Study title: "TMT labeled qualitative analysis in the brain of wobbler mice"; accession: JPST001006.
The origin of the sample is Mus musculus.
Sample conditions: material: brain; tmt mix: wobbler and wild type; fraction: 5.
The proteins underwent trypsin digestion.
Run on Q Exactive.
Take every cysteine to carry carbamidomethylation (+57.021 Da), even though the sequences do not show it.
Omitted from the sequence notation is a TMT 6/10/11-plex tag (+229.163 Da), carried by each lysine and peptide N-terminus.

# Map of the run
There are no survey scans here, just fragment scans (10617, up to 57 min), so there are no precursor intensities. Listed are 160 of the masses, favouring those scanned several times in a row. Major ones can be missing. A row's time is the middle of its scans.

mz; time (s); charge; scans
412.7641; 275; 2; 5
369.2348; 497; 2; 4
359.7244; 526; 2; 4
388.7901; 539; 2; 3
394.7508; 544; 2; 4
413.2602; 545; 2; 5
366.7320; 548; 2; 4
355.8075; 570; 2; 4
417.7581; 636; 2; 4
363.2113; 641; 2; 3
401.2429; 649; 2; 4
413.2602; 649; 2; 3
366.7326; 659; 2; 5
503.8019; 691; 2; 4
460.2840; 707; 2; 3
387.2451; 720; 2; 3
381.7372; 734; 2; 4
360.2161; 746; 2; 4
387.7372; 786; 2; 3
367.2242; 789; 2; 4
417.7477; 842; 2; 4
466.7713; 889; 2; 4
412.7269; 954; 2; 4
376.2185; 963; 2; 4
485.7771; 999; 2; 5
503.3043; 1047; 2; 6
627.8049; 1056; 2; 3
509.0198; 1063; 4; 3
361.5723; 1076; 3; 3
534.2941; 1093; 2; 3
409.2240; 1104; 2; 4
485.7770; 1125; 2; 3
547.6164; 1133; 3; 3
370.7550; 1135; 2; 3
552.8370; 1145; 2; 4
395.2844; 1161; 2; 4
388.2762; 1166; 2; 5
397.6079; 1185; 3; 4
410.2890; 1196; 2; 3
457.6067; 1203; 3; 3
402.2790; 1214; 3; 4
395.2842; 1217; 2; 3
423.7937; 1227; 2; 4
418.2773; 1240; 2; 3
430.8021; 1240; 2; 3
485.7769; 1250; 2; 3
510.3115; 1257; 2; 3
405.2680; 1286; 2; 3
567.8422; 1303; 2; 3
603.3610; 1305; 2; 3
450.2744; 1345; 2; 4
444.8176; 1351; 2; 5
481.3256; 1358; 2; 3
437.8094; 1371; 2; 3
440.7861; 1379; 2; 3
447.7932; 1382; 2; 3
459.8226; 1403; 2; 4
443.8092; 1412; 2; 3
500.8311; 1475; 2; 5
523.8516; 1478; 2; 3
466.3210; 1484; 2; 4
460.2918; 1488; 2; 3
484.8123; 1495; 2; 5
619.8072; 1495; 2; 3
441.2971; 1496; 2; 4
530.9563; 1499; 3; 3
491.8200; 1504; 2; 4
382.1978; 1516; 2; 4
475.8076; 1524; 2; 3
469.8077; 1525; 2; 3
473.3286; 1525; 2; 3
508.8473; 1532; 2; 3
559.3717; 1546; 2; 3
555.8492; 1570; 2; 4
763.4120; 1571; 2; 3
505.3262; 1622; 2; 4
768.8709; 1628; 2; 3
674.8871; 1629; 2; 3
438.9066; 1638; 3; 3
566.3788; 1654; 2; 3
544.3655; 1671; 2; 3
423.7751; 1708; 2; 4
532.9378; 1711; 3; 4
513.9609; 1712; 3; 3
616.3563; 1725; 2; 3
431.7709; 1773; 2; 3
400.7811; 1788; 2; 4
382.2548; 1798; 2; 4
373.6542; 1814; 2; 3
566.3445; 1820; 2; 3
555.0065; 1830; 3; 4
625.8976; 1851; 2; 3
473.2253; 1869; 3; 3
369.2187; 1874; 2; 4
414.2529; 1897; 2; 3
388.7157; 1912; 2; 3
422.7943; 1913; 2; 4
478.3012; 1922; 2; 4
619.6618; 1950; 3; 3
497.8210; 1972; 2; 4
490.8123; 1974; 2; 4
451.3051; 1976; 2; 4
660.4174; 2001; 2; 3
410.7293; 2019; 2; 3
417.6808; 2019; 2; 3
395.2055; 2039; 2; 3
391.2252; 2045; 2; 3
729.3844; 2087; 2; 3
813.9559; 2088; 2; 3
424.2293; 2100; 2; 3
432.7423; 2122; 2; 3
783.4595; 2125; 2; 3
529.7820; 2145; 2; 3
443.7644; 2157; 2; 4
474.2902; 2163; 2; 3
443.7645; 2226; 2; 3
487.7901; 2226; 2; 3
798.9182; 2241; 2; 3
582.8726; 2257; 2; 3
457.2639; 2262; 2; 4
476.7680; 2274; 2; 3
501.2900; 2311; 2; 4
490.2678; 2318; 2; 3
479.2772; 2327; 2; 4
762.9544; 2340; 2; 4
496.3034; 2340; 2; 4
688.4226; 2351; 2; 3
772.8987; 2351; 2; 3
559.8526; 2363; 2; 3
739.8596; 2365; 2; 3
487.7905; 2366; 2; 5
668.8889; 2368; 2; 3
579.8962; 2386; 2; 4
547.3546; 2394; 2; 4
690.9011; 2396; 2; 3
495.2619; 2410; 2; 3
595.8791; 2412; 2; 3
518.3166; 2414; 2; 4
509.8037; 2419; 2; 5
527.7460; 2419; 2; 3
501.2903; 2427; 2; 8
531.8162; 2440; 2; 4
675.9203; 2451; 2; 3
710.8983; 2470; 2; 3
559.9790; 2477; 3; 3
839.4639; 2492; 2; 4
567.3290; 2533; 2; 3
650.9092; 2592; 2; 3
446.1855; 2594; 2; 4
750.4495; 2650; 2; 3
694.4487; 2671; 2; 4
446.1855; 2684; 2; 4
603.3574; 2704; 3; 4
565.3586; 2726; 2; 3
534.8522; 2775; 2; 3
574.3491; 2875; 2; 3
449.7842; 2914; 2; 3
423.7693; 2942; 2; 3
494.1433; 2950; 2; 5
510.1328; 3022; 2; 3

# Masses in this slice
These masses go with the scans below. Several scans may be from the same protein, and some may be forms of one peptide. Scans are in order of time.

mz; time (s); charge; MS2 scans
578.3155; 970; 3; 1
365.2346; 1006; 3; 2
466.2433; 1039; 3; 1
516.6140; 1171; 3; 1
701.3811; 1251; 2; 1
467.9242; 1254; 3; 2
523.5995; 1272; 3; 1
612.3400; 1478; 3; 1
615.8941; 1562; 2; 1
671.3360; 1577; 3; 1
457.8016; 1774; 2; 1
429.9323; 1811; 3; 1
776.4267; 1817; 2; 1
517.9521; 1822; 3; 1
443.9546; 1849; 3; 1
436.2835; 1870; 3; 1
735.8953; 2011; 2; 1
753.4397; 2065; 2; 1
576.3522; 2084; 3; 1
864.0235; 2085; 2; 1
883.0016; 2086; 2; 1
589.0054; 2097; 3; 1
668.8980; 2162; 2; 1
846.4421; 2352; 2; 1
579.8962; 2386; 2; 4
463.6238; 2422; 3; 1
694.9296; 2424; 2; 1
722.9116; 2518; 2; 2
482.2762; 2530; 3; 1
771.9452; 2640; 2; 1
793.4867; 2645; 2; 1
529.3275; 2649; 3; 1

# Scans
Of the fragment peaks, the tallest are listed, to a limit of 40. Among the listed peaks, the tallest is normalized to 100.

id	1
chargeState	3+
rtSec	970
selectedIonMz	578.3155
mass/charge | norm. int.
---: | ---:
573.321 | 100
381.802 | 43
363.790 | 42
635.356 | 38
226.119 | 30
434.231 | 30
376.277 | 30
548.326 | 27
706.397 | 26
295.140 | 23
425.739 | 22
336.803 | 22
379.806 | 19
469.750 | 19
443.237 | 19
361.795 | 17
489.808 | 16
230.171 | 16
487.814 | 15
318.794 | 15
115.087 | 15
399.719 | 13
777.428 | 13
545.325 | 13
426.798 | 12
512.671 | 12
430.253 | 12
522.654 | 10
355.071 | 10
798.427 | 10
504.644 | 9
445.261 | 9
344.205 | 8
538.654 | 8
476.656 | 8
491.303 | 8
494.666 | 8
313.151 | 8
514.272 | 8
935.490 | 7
Possible identities:
1) ASGQPQSAAASGDK (confident, 99%)
Protein: ADP-ribosylation factor GTPase-activating protein 1 (Arfgap1, Q9EPJ9)
Ion assignments:
* 230.17 = tag ion
* 295.14 = int PQS-H2O
* 313.15 = int PQS
* 376.28 = y1
* 445.26 = b3
* 491.30 = y2
* 545.33 = a4
* 548.33 = y3
* 573.32 = b4
* 635.36 = y4
* 706.40 = y5
* 777.43 = y6
* 798.43 = b6
* 935.49 = y8

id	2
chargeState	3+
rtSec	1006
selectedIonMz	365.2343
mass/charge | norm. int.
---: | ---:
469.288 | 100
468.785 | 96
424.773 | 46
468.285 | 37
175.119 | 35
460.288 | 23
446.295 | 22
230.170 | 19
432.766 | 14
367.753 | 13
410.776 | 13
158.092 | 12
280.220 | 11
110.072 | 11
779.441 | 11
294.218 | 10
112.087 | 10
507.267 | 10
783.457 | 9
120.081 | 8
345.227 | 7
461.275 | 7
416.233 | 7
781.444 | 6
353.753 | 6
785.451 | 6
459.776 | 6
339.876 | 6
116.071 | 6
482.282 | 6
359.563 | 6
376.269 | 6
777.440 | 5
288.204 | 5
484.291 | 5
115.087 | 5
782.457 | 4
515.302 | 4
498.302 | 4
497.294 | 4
Possible identities: none found

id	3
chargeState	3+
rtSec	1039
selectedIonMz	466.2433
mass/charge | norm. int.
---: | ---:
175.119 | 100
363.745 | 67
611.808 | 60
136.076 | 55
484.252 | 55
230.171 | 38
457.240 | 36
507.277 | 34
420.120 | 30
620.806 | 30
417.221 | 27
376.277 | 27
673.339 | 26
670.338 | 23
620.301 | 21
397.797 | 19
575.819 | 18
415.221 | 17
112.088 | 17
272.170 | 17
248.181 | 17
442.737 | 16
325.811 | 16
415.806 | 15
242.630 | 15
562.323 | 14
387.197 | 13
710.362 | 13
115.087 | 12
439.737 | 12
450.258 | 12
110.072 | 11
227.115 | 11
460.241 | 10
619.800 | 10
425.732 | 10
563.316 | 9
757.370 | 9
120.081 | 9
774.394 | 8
Possible identities:
1) GYGYSRPPDR (confident, 99%)
Protein: Serine hydrolase BPHL (Bphl, Q8R164)
Ion assignments:
* 112.09 = imm R-NH3
* 136.08 = imm Y
* 175.12 = y1
* 230.17 = tag ion
* 242.63 = y4^2
* 387.20 = y3
* 450.26 = b2
* 457.24 = b6^2
* 460.24 = parent-H2O^3
* 484.25 = y4
* 507.28 = b3
* 611.81 = b9^2
* 670.34 = b4
* 710.36 = y6-NH3
* 757.37 = b5

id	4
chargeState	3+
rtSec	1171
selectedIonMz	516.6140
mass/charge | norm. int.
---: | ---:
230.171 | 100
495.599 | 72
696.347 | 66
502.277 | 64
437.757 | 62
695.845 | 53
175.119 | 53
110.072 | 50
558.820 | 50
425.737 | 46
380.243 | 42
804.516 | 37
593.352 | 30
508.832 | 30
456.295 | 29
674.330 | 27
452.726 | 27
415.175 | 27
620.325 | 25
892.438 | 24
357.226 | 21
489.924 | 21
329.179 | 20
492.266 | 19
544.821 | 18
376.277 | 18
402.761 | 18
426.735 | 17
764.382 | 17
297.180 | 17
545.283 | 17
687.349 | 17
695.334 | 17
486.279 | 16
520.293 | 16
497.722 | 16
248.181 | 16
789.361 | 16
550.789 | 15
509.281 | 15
Possible identities:
1) GKDDEIPCR (confident, 98%)
Protein: Disks large-associated protein 1 (Dlgap1, Q9D415)
Ion assignments:
* 175.12 = y1
* 230.17 = tag ion
* 380.24 = b3^2
* 415.18 = y3-NH3
* 437.76 = b4^2
* 502.28 = b5^2
* 545.28 = y4
* 558.82 = b6^2
* 674.33 = y5
* 789.36 = y6

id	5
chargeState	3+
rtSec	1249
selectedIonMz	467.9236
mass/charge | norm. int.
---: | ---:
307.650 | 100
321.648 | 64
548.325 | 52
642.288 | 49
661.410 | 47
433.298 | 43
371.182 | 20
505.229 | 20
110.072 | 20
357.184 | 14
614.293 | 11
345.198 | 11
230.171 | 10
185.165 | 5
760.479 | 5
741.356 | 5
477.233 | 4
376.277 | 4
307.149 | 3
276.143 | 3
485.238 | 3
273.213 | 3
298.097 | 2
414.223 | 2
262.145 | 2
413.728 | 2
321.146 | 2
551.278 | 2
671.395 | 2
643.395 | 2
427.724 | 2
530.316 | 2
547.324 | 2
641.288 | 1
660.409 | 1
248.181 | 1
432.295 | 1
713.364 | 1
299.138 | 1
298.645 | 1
Possible identities:
1) DCHVIDGK (confident, 99%)
Protein: Tubulin polymerization-promoting protein (Tppp, Q7TQD2)
Ion assignments:
* 110.07 = imm H
* 230.17 = tag ion
* 298.10 = int CH
* 321.65 = b3^2
* 345.20 = b1
* 371.18 = b4^2
* 376.28 = y1
* 427.72 = b5^2
* 433.30 = y2
* 477.23 = a2
* 485.24 = b6^2
* 505.23 = b2
* 530.32 = y3-H2O
* 548.33 = y3
* 614.29 = a3
* 642.29 = b3
* 643.40 = y4-H2O
* 661.41 = y4
* 713.36 = a4
* 741.36 = b4
* 760.48 = y5

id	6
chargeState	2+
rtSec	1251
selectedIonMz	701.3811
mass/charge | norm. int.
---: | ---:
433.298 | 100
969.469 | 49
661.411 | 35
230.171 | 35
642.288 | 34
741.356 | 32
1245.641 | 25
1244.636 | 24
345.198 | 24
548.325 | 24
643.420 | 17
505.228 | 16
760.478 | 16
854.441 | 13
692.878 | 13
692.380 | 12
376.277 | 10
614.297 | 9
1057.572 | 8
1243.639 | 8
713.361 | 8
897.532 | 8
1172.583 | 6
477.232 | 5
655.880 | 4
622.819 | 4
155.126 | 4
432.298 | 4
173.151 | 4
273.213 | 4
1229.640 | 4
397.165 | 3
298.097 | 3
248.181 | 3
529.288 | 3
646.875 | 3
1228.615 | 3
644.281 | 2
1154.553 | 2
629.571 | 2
The same neutral mass as scan 5, at another charge and at about the same time. Recurring here: scan 5's b2, b3, b4, y1, y2, y3, y4 and y5.
Possible identities:
1) DCHVIDGK (confident, 99%)
Protein: Tubulin polymerization-promoting protein (Tppp, Q7TQD2)
Ion assignments:
* 230.17 = tag ion
* 298.10 = int CH
* 345.20 = b1
* 376.28 = y1
* 397.17 = int CHV
* 433.30 = y2
* 477.23 = a2
* 505.23 = b2
* 529.29 = y7^2
* 548.33 = y3
* 614.30 = a3
* 642.29 = b3
* 661.41 = y4
* 692.38 = parent-H2O^2
* 692.88 = parent-H2O^2 13C
* 713.36 = a4
* 741.36 = b4
* 760.48 = y5
* 854.44 = b5
* 897.53 = y6
* 969.47 = b6
* 1057.57 = y7

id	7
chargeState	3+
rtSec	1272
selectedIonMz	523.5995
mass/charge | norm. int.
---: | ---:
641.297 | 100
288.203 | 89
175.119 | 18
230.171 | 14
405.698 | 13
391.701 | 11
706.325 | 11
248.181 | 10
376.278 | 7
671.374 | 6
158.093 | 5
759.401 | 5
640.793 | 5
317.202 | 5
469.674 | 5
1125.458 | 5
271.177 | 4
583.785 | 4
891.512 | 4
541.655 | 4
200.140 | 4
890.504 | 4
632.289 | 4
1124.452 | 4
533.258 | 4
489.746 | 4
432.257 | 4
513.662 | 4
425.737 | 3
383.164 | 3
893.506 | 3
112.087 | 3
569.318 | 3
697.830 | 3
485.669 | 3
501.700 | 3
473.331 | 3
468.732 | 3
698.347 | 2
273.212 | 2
Possible identities: none found

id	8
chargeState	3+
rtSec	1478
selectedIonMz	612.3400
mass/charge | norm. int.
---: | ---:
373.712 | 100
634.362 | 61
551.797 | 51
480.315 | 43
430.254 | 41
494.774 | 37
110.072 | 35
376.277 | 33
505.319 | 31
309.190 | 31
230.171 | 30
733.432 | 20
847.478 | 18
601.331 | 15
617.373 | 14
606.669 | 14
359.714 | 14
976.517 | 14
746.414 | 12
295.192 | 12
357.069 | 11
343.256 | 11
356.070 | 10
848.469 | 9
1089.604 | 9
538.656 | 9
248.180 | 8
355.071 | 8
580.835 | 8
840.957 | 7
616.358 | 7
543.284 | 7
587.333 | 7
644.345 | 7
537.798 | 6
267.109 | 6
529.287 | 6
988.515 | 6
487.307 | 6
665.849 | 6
Possible identities:
1) LHHELENVEEK (confident, 99%)
Protein: Microtubule cross-linking factor 3 (Mtcl3, Q6NZL0)
Ion assignments:
* 110.07 = imm H
* 230.17 = tag ion
* 267.11 = int HE
* 309.19 = b3^2
* 343.26 = b1
* 373.71 = b4^2
* 376.28 = y1
* 430.25 = b5^2
* 480.32 = b2
* 487.31 = y2-H2O
* 494.77 = b6^2
* 505.32 = y2
* 543.28 = b7-NH3^2
* 551.80 = b7^2
* 601.33 = b8^2
* 606.67 = parent-NH3^3
* 617.37 = b3
* 634.36 = y3
* 665.85 = b9^2
* 733.43 = y4
* 746.41 = b4
* 847.48 = y5
* 976.52 = y6
* 1089.60 = y7

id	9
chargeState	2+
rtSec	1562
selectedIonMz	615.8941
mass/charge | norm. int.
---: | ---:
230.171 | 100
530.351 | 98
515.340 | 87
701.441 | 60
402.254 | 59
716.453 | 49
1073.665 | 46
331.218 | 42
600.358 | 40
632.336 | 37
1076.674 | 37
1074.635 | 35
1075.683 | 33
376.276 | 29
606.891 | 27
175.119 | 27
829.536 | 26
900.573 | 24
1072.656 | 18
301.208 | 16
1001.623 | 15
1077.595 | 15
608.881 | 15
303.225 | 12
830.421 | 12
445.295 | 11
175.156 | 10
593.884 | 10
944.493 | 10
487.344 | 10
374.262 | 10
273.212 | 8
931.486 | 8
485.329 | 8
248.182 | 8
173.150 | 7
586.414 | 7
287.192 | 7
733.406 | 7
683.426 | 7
Possible identities:
1) TALVSPGK (confident, 98%)
Protein: G protein-regulated inducer of neurite outgrowth 1 (Gprin1, Q3UNH4)
Ion assignments:
* 230.17 = tag ion
* 303.23 = a1
* 331.22 = b1
* 374.26 = a2
* 376.28 = y1
* 402.25 = b2
* 487.34 = a3
* 515.34 = b3
* 530.35 = y3
* 600.36 = y4-NH3
* 606.89 = parent-H2O^2
* 683.43 = b5-H2O
* 701.44 = b5
* 716.45 = y5
* 829.54 = y6
* 900.57 = y7
Probable second peptide in the scan: ALADTENLR (2+, m/z 616.34): y1 175.12, b3 485.33, y5 632.34, y8 931.49, b7 944.49

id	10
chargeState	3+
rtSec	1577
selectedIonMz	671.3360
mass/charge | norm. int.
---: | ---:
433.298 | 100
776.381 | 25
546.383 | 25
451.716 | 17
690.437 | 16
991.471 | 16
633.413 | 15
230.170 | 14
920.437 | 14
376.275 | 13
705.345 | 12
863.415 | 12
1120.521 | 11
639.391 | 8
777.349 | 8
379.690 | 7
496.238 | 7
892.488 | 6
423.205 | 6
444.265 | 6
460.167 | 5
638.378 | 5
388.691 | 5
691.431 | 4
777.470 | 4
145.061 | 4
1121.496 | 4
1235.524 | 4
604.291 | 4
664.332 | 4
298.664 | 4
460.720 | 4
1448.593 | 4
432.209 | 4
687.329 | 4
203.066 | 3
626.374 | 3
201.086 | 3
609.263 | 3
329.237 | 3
Possible identities:
1) VDCTASGAEN[+0.9840]SGSLGK (confident, 98%)
Protein: G protein-regulated inducer of neurite outgrowth 1 (Gprin1, Q3UNH4)
Ion assignments:
* 145.06 = int SG
* 201.09 = int AE
* 203.07 = int N[+0.9840]S
* 230.17 = tag ion
* 329.24 = b1
* 376.28 = y1
* 433.30 = y2
* 444.27 = b2
* 546.38 = y3
* 604.29 = b3
* 633.41 = y4
* 687.33 = b4-H2O
* 690.44 = y5
* 705.35 = b4
* 776.38 = b5
* 777.47 = y6
* 863.42 = b6
* 892.49 = y7
* 920.44 = b7
* 991.47 = b8
* 1120.52 = b9
* 1235.52 = b10
* 1448.59 = b13-H2O

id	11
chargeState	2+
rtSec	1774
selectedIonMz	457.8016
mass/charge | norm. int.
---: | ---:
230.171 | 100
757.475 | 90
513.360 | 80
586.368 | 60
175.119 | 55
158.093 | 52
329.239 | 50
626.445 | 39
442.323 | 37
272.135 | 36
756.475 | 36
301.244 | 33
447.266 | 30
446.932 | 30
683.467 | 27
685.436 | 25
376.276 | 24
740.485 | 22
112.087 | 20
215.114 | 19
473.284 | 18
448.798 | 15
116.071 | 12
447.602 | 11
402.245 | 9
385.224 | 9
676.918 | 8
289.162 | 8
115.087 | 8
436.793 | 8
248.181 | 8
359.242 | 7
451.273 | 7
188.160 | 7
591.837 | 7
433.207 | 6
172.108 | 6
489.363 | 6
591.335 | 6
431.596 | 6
Possible identities:
1) VLALGGR (confident, 99%)
Protein: Protein kinase C gamma type (Prkcg, P63318)
Ion assignments:
* 112.09 = imm R-NH3
* 158.09 = y1-NH3
* 175.12 = y1
* 215.11 = y2-NH3
* 230.17 = tag ion
* 272.14 = y3-NH3
* 289.16 = y3
* 301.24 = a1
* 329.24 = b1
* 385.22 = y4-NH3
* 402.25 = y4
* 442.32 = b2
* 448.80 = parent-H2O^2
* 473.28 = y5
* 513.36 = b3
* 586.37 = y6
* 626.45 = b4
* 683.47 = b5
* 740.49 = b6

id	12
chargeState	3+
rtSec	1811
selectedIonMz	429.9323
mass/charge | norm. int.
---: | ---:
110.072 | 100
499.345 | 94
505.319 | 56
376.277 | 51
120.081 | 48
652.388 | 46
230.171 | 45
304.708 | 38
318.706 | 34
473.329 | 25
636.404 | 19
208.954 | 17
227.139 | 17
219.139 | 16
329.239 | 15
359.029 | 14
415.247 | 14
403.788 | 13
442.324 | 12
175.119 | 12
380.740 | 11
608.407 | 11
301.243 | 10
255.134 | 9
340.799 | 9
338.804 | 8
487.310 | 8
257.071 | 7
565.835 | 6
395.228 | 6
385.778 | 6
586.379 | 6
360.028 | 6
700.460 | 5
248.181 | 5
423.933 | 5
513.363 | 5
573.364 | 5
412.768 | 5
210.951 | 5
Possible identities:
1) VLGHFEK (probable, 90%)
Ion assignments:
* 110.07 = imm H
* 120.08 = imm F
* 230.17 = tag ion
* 301.24 = a1
* 318.71 = b4^2
* 329.24 = b1
* 376.28 = y1
* 395.23 = y4^2
* 423.93 = parent-H2O^3
* 442.32 = b2
* 487.31 = y2-H2O
* 499.35 = b3
* 505.32 = y2
* 608.41 = a4
* 636.40 = b4
* 652.39 = y3

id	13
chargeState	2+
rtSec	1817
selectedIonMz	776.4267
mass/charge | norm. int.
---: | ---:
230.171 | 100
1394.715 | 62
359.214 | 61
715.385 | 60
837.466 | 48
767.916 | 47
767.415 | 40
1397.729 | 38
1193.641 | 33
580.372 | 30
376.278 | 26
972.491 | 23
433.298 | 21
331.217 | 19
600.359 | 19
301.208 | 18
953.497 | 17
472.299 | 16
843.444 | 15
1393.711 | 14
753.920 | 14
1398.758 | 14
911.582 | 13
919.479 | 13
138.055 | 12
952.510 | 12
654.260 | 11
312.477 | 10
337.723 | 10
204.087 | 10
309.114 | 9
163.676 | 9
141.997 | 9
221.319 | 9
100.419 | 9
Possible identities:
1) ELQDQEFGK (confident, 99%)
Protein: 182 kDa tankyrase-1-binding protein (Tnks1bp1, P58871)
Ion assignments:
* 230.17 = tag ion
* 331.22 = a1
* 359.21 = b1
* 376.28 = y1
* 433.30 = y2
* 472.30 = b2
* 580.37 = y3
* 600.36 = b3
* 715.39 = b4
* 767.42 = parent-H2O^2
* 767.92 = parent-NH3^2
* 837.47 = y5
* 843.44 = b5
* 952.51 = y6
* 972.49 = b6
* 1193.64 = y8

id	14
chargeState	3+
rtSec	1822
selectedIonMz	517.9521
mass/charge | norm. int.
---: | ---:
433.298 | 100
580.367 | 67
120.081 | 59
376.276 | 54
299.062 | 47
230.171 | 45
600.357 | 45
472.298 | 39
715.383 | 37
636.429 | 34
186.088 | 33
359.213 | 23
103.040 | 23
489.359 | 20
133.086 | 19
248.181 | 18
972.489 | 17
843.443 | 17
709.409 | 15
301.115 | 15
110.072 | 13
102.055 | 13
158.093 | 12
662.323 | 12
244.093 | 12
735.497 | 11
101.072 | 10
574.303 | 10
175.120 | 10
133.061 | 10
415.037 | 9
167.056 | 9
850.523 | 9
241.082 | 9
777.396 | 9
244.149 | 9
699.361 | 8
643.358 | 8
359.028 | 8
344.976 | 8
The same neutral mass as scan 13, in a different charge state and at about the same time. Recurring here: scan 13's b2, b3, b4, b5, b6, y1, y2 and y3.
Possible identities:
1) ELQDQEFGK (confident, 99%)
Protein: 182 kDa tankyrase-1-binding protein (Tnks1bp1, P58871)
Ion assignments:
* 101.07 = imm Q
* 102.06 = imm E
* 120.08 = imm F
* 230.17 = tag ion
* 244.09 = int QD
* 359.21 = b1
* 376.28 = y1
* 433.30 = y2
* 472.30 = b2
* 580.37 = y3
* 600.36 = b3
* 709.41 = y4
* 715.38 = b4
* 843.44 = b5
* 972.49 = b6

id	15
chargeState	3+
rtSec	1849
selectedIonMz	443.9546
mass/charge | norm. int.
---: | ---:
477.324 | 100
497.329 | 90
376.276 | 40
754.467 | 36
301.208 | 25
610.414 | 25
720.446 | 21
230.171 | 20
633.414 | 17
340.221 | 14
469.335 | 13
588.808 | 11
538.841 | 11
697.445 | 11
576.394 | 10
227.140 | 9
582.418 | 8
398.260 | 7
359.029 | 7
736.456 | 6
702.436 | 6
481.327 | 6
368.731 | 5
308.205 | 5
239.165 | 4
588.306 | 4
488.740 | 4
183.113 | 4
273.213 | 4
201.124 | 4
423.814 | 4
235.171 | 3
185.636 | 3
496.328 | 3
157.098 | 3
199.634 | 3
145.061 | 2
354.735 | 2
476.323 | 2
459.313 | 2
Possible identities:
1) APVISGVTK (confident, 99%)
Protein: Tubulin polymerization-promoting protein (Tppp, Q7TQD2)
Ion assignments:
* 145.06 = int SG
* 157.10 = int GV
* 183.11 = int IS-H2O
* 201.12 = int IS
* 230.17 = tag ion
* 239.17 = y2^2
* 273.21 = a1
* 301.21 = b1
* 308.21 = y4-H2O^2
* 376.28 = y1
* 398.26 = b2
* 459.31 = y2-H2O
* 469.34 = a3
* 477.32 = y2
* 497.33 = b3
* 576.39 = y3
* 582.42 = a4
* 610.41 = b4
* 633.41 = y4
* 697.45 = b5
* 702.44 = y5-H2O
* 720.45 = y5
* 736.46 = b6-H2O
* 754.47 = b6

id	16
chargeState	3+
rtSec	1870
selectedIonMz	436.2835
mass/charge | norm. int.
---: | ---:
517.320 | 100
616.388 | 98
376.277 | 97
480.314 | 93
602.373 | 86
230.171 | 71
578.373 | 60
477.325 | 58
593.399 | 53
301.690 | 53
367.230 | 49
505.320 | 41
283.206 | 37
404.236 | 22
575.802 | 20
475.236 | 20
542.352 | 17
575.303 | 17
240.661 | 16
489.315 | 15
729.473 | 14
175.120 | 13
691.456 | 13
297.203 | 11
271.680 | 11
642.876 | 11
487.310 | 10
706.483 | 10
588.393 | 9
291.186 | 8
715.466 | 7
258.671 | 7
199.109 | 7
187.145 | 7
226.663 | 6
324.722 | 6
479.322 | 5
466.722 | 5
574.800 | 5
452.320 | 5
Possible identities:
1) SSLVITTK (confident, 99%)
Protein: Voltage-gated potassium channel subunit beta-1 (Kcnab1, P63143) (or a close relative)
Ion assignments:
* 230.17 = tag ion
* 376.28 = y1
* 404.24 = b2
* 477.33 = y2
* 487.31 = y7-NH3^2
* 517.32 = b3
* 578.37 = y3
* 588.39 = a4
* 616.39 = b4
* 691.46 = y4
* 729.47 = b5

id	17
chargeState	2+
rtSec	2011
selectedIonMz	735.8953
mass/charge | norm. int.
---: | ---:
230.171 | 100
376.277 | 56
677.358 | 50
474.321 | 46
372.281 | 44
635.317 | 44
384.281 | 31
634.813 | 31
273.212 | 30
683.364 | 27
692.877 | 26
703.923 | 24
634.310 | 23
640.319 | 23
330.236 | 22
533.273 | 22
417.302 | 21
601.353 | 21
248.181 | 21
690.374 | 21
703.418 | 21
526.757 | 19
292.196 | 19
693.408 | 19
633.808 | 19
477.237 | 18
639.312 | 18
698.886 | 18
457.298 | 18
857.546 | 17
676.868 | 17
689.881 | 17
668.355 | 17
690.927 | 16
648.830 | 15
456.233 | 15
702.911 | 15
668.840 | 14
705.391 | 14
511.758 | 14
Possible identities: no confident match

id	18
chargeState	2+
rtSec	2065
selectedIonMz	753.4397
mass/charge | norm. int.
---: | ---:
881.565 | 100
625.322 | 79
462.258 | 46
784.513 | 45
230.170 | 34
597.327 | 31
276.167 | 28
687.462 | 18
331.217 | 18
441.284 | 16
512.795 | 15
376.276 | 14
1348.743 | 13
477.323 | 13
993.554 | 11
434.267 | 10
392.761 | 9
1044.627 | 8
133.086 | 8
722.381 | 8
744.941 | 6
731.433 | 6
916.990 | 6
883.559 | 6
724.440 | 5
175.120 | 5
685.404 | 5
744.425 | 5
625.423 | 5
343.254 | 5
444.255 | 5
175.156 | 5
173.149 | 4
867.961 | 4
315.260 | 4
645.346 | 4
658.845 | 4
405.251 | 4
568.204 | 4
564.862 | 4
Possible identities:
1) TMYPPPITK (confident, 99%)
Protein: Elongator complex protein 1 (Elp1, Q7TT37)
Ion assignments:
* 230.17 = tag ion
* 331.22 = b1
* 376.28 = y1
* 392.76 = y5^2
* 405.25 = int PPPI
* 434.27 = a2
* 441.28 = y6^2
* 462.26 = b2
* 477.32 = y2
* 597.33 = a3
* 625.32 = b3
* 687.46 = y4
* 722.38 = b4
* 784.51 = y5
* 881.57 = y6
* 1044.63 = y7

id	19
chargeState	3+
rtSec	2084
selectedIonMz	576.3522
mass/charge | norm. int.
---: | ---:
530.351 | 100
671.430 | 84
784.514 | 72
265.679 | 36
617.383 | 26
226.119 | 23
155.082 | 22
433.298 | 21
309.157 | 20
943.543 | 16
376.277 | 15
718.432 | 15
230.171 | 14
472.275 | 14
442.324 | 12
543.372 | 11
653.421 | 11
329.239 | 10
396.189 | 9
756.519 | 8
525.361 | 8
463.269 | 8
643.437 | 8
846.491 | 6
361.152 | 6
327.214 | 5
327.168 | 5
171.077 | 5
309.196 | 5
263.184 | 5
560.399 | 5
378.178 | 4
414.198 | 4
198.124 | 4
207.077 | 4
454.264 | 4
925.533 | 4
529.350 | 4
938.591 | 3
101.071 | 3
Possible identities:
1) VITQIPGATSPGK (confident, 99%)
Protein: G protein-regulated inducer of neurite outgrowth 1 (Gprin1, Q3UNH4)
Ion assignments:
* 101.07 = imm Q
* 155.08 = int PG
* 226.12 = int PGA
* 230.17 = tag ion
* 265.68 = y3^2
* 309.20 = y4^2
* 327.17 = int PGAT
* 329.24 = b1
* 376.28 = y1
* 414.20 = int PGATS
* 433.30 = y2
* 442.32 = b2
* 463.27 = y8-H2O^2
* 472.28 = y8^2
* 525.36 = b3-H2O
* 530.35 = y3
* 543.37 = b3
* 617.38 = y4
* 643.44 = a4
* 653.42 = b4-H2O
* 671.43 = b4
* 718.43 = y5
* 756.52 = a5
* 784.51 = b5
* 846.49 = y7
* 925.53 = y8-H2O
* 938.59 = b7
* 943.54 = y8

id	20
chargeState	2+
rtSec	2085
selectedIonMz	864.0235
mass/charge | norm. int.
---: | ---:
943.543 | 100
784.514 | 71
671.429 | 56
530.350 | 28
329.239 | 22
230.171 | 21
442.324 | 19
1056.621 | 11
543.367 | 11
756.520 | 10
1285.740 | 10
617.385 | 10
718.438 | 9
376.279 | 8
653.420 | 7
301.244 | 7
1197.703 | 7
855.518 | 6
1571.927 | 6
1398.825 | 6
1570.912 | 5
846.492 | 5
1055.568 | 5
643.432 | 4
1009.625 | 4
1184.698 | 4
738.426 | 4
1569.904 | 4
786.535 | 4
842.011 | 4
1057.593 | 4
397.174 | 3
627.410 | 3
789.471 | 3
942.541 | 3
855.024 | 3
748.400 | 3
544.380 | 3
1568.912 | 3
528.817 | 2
Same neutral mass as scan 19, at another charge and at about the same time. Recurring here: that scan's b4, b5, y1, y3, y4, y5, y7 and y8.
Possible identities:
1) VITQIPGATSPGK (confident, 99%)
Protein: G protein-regulated inducer of neurite outgrowth 1 (Gprin1, Q3UNH4)
Ion assignments:
* 230.17 = tag ion
* 301.24 = a1
* 329.24 = b1
* 376.28 = y1
* 442.32 = b2
* 528.82 = y9^2
* 530.35 = y3
* 543.37 = b3
* 617.39 = y4
* 643.43 = a4
* 653.42 = b4-H2O
* 671.43 = b4
* 718.44 = y5
* 756.52 = a5
* 784.51 = b5
* 789.47 = y6
* 846.49 = y7
* 855.02 = parent-H2O^2
* 855.52 = parent-NH3^2
* 943.54 = y8
* 1009.63 = b8
* 1056.62 = y9
* 1184.70 = y10
* 1197.70 = b10
* 1285.74 = y11
* 1398.83 = y12

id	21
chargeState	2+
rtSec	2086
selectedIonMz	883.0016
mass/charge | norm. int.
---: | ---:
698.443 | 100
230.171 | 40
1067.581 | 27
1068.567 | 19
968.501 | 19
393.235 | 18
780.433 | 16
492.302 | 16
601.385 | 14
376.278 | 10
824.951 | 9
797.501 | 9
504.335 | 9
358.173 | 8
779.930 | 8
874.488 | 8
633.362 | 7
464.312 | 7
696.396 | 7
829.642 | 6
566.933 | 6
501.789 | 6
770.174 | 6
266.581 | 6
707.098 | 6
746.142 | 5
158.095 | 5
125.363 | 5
Possible identities:
1) YVGFGNTVPPQK (confident, 99%)
Protein: ADP-ribosylation factor GTPase-activating protein 1 (Arfgap1, Q9EPJ9)
Ion assignments:
* 230.17 = tag ion
* 376.28 = y1
* 393.24 = b1
* 464.31 = a2
* 492.30 = b2
* 504.34 = y2
* 601.39 = y3
* 696.40 = b4
* 698.44 = y4
* 797.50 = y5
* 874.49 = parent-NH3^2
* 968.50 = b7
* 1067.58 = b8

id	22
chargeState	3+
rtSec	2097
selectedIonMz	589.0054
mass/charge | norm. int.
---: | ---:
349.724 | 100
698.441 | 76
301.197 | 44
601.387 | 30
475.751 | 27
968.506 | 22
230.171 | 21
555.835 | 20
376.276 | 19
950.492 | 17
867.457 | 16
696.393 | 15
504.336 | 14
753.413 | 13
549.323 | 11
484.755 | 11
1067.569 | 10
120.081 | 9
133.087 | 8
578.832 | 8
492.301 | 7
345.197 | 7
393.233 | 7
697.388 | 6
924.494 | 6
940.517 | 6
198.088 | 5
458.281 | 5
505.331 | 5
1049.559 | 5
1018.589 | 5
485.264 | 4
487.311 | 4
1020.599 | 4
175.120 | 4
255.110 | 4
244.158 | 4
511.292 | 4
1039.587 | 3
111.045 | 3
The same neutral mass as scan 21, at another charge and at about the same time. Shared peaks include scan 21's b2, b4, b7, b8, y1, y2, y3 and y4.
Possible identities:
1) YVGFGNTVPPQK (confident, 99%)
Protein: ADP-ribosylation factor GTPase-activating protein 1 (Arfgap1, Q9EPJ9)
Ion assignments:
* 120.08 = imm F
* 230.17 = tag ion
* 244.16 = y2-NH3^2
* 301.20 = y3^2
* 349.72 = y4^2
* 376.28 = y1
* 393.23 = b1
* 487.31 = y2-NH3
* 492.30 = b2
* 504.34 = y2
* 549.32 = b3
* 601.39 = y3
* 696.39 = b4
* 698.44 = y4
* 753.41 = b5
* 867.46 = b6
* 950.49 = b7-H2O
* 968.51 = b7
* 1049.56 = b8-H2O
* 1067.57 = b8

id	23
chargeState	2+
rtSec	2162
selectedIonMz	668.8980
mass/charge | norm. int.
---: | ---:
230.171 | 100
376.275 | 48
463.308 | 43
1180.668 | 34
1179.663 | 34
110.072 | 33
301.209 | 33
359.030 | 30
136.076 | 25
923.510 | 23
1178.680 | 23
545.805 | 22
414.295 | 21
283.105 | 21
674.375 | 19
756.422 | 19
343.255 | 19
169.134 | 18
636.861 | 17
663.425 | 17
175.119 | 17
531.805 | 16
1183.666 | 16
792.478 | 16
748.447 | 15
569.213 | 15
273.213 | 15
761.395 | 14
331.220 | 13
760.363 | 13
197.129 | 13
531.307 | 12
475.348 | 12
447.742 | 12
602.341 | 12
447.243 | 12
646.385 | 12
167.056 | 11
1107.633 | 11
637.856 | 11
Possible identities:
1) AIMESLSK (confident, 99%)
Protein: Ankyrin repeat domain-containing protein 13C (Ankrd13c, Q3UX43)
Ion assignments:
* 230.17 = tag ion
* 273.21 = a1
* 301.21 = b1
* 376.28 = y1
* 414.30 = b2
* 463.31 = y2
* 646.39 = y4-NH3
* 663.43 = y4
* 674.38 = b4
* 761.40 = b5
* 792.48 = y5
* 923.51 = y6

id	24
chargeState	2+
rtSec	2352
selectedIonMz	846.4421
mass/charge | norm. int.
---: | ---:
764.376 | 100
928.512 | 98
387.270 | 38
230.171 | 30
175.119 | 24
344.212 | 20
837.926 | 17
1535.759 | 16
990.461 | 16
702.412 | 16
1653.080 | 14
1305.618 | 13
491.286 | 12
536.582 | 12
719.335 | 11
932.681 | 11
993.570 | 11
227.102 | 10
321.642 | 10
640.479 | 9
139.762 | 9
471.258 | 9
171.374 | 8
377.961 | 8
Possible identities:
1) NFGTDPEVTDLVR (confident, 99%)
Protein: Carboxypeptidase D (Cpd, O89001)
Ion assignments:
* 175.12 = y1
* 227.10 = int PE
* 230.17 = tag ion
* 344.21 = b1
* 387.27 = y3
* 491.29 = b2
* 702.41 = y6
* 764.38 = b5
* 837.93 = parent-NH3^2
* 928.51 = y8
* 990.46 = b7
* 1305.62 = b10

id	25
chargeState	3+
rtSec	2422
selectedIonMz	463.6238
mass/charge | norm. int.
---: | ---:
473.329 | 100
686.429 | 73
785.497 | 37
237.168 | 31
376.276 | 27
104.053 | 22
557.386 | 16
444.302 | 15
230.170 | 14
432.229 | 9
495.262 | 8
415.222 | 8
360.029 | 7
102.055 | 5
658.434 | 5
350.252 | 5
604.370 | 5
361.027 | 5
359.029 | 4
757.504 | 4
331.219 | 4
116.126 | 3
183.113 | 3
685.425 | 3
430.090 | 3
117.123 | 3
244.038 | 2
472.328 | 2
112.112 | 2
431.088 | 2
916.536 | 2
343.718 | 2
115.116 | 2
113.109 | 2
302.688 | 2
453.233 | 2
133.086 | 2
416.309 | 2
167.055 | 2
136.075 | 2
Possible identities:
1) TLIEVMPK (confident, 99%)
Protein: Cytoplasmic FMR1-interacting protein 2 (Cyfip2, Q5SQX6)
Ion assignments:
* 102.06 = imm E
* 104.05 = imm M
* 230.17 = tag ion
* 237.17 = y2^2
* 302.69 = y3^2
* 331.22 = b1
* 376.28 = y1
* 416.31 = a2
* 444.30 = b2
* 473.33 = y2
* 557.39 = b3
* 604.37 = y3
* 658.43 = a4
* 685.43 = y4-H2O
* 686.43 = b4
* 757.50 = a5
* 785.50 = b5
* 916.54 = b6

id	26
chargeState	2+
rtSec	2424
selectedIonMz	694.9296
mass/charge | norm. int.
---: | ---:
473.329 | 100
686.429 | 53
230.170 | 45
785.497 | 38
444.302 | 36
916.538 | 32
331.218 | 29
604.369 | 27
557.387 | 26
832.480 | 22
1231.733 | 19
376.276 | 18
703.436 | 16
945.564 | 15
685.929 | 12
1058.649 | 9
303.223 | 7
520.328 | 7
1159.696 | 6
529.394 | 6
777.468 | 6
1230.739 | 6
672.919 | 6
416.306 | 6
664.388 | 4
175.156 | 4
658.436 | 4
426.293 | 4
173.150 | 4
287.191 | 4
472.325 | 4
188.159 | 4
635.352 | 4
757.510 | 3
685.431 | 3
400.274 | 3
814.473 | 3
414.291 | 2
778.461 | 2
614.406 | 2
The same neutral mass as scan 25, at another charge and at about the same time. The peaks in common include scan 25's b2, b3, b4, b5, b6, y1, y2 and y3.
Possible identities:
1) TLIEVMPK (confident, 99%)
Protein: Cytoplasmic FMR1-interacting protein 2 (Cyfip2, Q5SQX6)
Ion assignments:
* 230.17 = tag ion
* 303.22 = a1
* 331.22 = b1
* 376.28 = y1
* 416.31 = a2
* 426.29 = b2-H2O
* 444.30 = b2
* 473.33 = y2
* 529.39 = a3
* 557.39 = b3
* 604.37 = y3
* 658.44 = a4
* 685.43 = y4-H2O
* 685.93 = parent-H2O^2
* 686.43 = b4
* 703.44 = y4
* 785.50 = b5
* 814.47 = y5-H2O
* 832.48 = y5
* 916.54 = b6
* 945.56 = y6
* 1058.65 = y7

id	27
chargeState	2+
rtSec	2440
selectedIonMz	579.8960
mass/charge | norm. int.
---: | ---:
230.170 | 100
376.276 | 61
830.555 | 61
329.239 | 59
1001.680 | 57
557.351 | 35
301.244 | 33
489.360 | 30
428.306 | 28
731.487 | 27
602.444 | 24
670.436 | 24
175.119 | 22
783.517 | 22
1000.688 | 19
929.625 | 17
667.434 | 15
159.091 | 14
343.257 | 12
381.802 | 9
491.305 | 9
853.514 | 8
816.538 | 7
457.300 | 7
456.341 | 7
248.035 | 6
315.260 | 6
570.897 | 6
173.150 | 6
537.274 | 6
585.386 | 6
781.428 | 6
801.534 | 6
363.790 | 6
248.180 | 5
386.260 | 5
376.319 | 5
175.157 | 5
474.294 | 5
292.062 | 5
Possible identities: none found

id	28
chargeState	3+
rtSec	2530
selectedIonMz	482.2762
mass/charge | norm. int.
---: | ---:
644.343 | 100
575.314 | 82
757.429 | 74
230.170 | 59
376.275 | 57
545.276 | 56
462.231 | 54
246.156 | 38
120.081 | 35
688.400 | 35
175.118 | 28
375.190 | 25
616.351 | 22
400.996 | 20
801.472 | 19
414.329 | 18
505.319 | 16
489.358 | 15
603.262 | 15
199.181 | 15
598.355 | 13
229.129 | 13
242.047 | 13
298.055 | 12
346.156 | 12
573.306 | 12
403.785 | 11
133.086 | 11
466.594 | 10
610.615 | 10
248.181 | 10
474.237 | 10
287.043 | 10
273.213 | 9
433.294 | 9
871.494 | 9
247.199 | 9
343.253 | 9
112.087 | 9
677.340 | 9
Possible identities:
1) DEAVLILSEAR (confident, 99%)
Protein: Glutamate receptor ionotropic, NMDA 2A (Grin2a, P35436)
Ion assignments:
* 112.09 = imm R-NH3
* 175.12 = y1
* 229.13 = y2-NH3
* 230.17 = tag ion
* 246.16 = y2
* 462.23 = y4
* 474.24 = b2
* 545.28 = b3
* 575.31 = y5
* 616.35 = a4
* 644.34 = b4
* 688.40 = y6
* 757.43 = b5
* 801.47 = y7

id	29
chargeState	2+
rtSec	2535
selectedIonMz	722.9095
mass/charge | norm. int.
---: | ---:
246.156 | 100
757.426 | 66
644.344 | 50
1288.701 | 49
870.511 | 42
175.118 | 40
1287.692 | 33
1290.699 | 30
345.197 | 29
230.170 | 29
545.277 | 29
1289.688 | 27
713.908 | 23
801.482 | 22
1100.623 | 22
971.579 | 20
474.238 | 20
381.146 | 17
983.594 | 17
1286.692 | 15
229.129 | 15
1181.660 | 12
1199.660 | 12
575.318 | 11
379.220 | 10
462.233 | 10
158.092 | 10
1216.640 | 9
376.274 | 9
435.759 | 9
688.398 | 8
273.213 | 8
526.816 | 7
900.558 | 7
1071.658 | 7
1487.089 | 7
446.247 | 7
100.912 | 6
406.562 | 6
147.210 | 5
Same neutral mass as scan 28, in a different charge state and at about the same time. Recurring here: scan 28's b4, b5, y1, y2, y4, y5, y6 and y7.
Possible identities:
1) DEAVLILSEAR (confident, 99%)
Protein: Glutamate receptor ionotropic, NMDA 2A (Grin2a, P35436)
Ion assignments:
* 158.09 = y1-NH3
* 175.12 = y1
* 229.13 = y2-NH3
* 230.17 = tag ion
* 246.16 = y2
* 345.20 = b1
* 446.25 = a2
* 462.23 = y4
* 474.24 = b2
* 545.28 = b3
* 575.32 = y5
* 644.34 = b4
* 688.40 = y6
* 713.91 = parent-H2O^2
* 757.43 = b5
* 801.48 = y7
* 870.51 = b6
* 900.56 = y8
* 971.58 = y9
* 983.59 = b7
* 1100.62 = y10
* 1181.66 = b9-H2O
* 1199.66 = b9

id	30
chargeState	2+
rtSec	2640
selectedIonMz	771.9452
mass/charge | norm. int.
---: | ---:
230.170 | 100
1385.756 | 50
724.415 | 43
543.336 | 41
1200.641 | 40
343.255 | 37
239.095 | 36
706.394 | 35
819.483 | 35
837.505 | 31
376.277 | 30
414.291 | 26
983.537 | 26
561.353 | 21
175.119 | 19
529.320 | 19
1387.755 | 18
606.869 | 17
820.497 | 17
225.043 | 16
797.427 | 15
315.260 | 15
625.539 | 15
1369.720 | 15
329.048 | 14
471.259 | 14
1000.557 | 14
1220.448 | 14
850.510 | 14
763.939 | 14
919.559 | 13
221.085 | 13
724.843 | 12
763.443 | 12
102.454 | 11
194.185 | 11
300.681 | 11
Possible identities:
1) LAEYLYANK (confident, 99%)
Protein: NAD-dependent malic enzyme, mitochondrial (Me2, Q99KE1)
Ion assignments:
* 230.17 = tag ion
* 315.26 = a1
* 343.26 = b1
* 376.28 = y1
* 414.29 = b2
* 543.34 = b3
* 561.35 = y3
* 706.39 = b4
* 724.42 = y4
* 763.44 = parent-NH3^2
* 763.94 = parent-NH3^2 13C
* 819.48 = b5
* 837.51 = y5
* 983.54 = y6-NH3
* 1000.56 = y6
* 1200.64 = y8

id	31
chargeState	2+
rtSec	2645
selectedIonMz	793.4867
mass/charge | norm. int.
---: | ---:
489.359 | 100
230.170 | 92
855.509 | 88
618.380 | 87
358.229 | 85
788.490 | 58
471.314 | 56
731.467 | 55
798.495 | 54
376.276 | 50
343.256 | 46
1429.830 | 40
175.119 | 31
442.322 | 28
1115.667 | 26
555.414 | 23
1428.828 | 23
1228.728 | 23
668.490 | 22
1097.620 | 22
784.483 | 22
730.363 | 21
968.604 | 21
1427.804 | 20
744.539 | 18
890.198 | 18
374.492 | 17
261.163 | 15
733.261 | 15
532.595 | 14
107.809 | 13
Possible identities:
1) QIFIGPPDIK (confident, 99%)
Protein: Mitochondrial inner membrane m-AAA protease component AFG3L2 (Afg3l2, Q8JZQ2)
Ion assignments:
* 230.17 = tag ion
* 261.16 = int IF
* 358.23 = b1
* 376.28 = y1
* 471.31 = b2
* 489.36 = y2
* 618.38 = b3
* 731.47 = b4
* 784.48 = parent-H2O^2
* 788.49 = b5
* 798.50 = y5
* 855.51 = y6
* 968.60 = y7
* 1097.62 = b8
* 1115.67 = y8

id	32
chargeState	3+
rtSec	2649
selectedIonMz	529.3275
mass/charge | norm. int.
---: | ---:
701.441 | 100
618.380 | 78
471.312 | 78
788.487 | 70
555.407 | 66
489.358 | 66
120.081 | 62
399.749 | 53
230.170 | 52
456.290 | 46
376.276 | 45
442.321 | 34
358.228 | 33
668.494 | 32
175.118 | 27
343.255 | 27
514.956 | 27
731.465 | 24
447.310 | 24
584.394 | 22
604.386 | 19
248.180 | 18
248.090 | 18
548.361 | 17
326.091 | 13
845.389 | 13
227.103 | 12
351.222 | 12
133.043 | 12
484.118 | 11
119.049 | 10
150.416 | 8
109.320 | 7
Same neutral mass as scan 31, in a different charge state and at about the same time. The peaks in common include that scan's b1, b2, b3, b4, b5, y1 and y2.
Possible identities:
1) QIFIGPPDIK (confident, 99%)
Protein: Mitochondrial inner membrane m-AAA protease component AFG3L2 (Afg3l2, Q8JZQ2)
Ion assignments:
* 120.08 = imm F
* 230.17 = tag ion
* 351.22 = y4^2
* 358.23 = b1
* 376.28 = y1
* 399.75 = y5^2
* 471.31 = b2
* 489.36 = y2
* 604.39 = y3
* 618.38 = b3
* 701.44 = y4
* 731.47 = b4
* 788.49 = b5

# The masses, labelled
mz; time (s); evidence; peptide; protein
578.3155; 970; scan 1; ASGQPQSAAASGDK; Arfgap1
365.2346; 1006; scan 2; unassigned; -
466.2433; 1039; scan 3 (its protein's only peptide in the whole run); GYGYSRPPDR; Bphl (rests on one peptide)
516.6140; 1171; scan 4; GKDDEIPCR; Dlgap1
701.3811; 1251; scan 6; DCHVIDGK; Tppp
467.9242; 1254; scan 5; DCHVIDGK; Tppp
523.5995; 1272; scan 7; unassigned; -
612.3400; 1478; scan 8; LHHELENVEEK; Mtcl3
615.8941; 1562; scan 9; TALVSPGK; Gprin1
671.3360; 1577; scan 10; VDCTASGAEN[+0.9840]SGSLGK; Gprin1
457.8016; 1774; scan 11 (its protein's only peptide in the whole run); VLALGGR; Prkcg (rests on one peptide)
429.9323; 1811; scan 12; VLGHFEK; -
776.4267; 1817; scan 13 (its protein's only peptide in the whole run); ELQDQEFGK; Tnks1bp1 (rests on one peptide)
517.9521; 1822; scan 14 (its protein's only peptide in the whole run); ELQDQEFGK; Tnks1bp1 (rests on one peptide)
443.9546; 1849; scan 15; APVISGVTK; Tppp
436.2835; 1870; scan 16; SSLVITTK; Kcnab1 (or a close relative)
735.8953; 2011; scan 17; unassigned; -
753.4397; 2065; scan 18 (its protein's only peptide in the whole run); TMYPPPITK; Elp1 (rests on one peptide)
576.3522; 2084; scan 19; VITQIPGATSPGK; Gprin1
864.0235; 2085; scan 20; VITQIPGATSPGK; Gprin1
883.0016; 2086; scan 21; YVGFGNTVPPQK; Arfgap1
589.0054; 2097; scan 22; YVGFGNTVPPQK; Arfgap1
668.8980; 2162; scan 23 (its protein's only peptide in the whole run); AIMESLSK; Ankrd13c (rests on one peptide)
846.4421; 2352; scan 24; NFGTDPEVTDLVR; Cpd
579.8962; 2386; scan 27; unassigned; -
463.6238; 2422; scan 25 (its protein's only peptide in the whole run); TLIEVMPK; Cyfip2 (rests on one peptide)
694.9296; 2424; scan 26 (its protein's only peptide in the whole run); TLIEVMPK; Cyfip2 (rests on one peptide)
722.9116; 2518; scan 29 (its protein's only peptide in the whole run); DEAVLILSEAR; Grin2a (rests on one peptide)
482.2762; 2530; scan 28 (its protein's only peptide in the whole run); DEAVLILSEAR; Grin2a (rests on one peptide)
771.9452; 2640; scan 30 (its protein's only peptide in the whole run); LAEYLYANK; Me2 (rests on one peptide)
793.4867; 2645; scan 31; QIFIGPPDIK; Afg3l2
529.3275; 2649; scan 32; QIFIGPPDIK; Afg3l2

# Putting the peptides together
- Scans 1, 21 and 22: 2 peptides of ADP-ribosylation factor GTPase-activating protein 1 (Arfgap1, Q9EPJ9). These scans cover residues 149-162 and 183-194 of its 414 residues.
- Scans 5, 6 and 15: 2 peptides of Tubulin polymerization-promoting protein (Tppp, Q7TQD2). These scans cover residues 81-88 and 147-155 of its 218 residues.
- Scans 9, 10, 19 and 20: 3 peptides of G protein-regulated inducer of neurite outgrowth 1 (Gprin1, Q3UNH4). These scans cover residues 154-169, 515-522 and 567-579 of its 932 residues.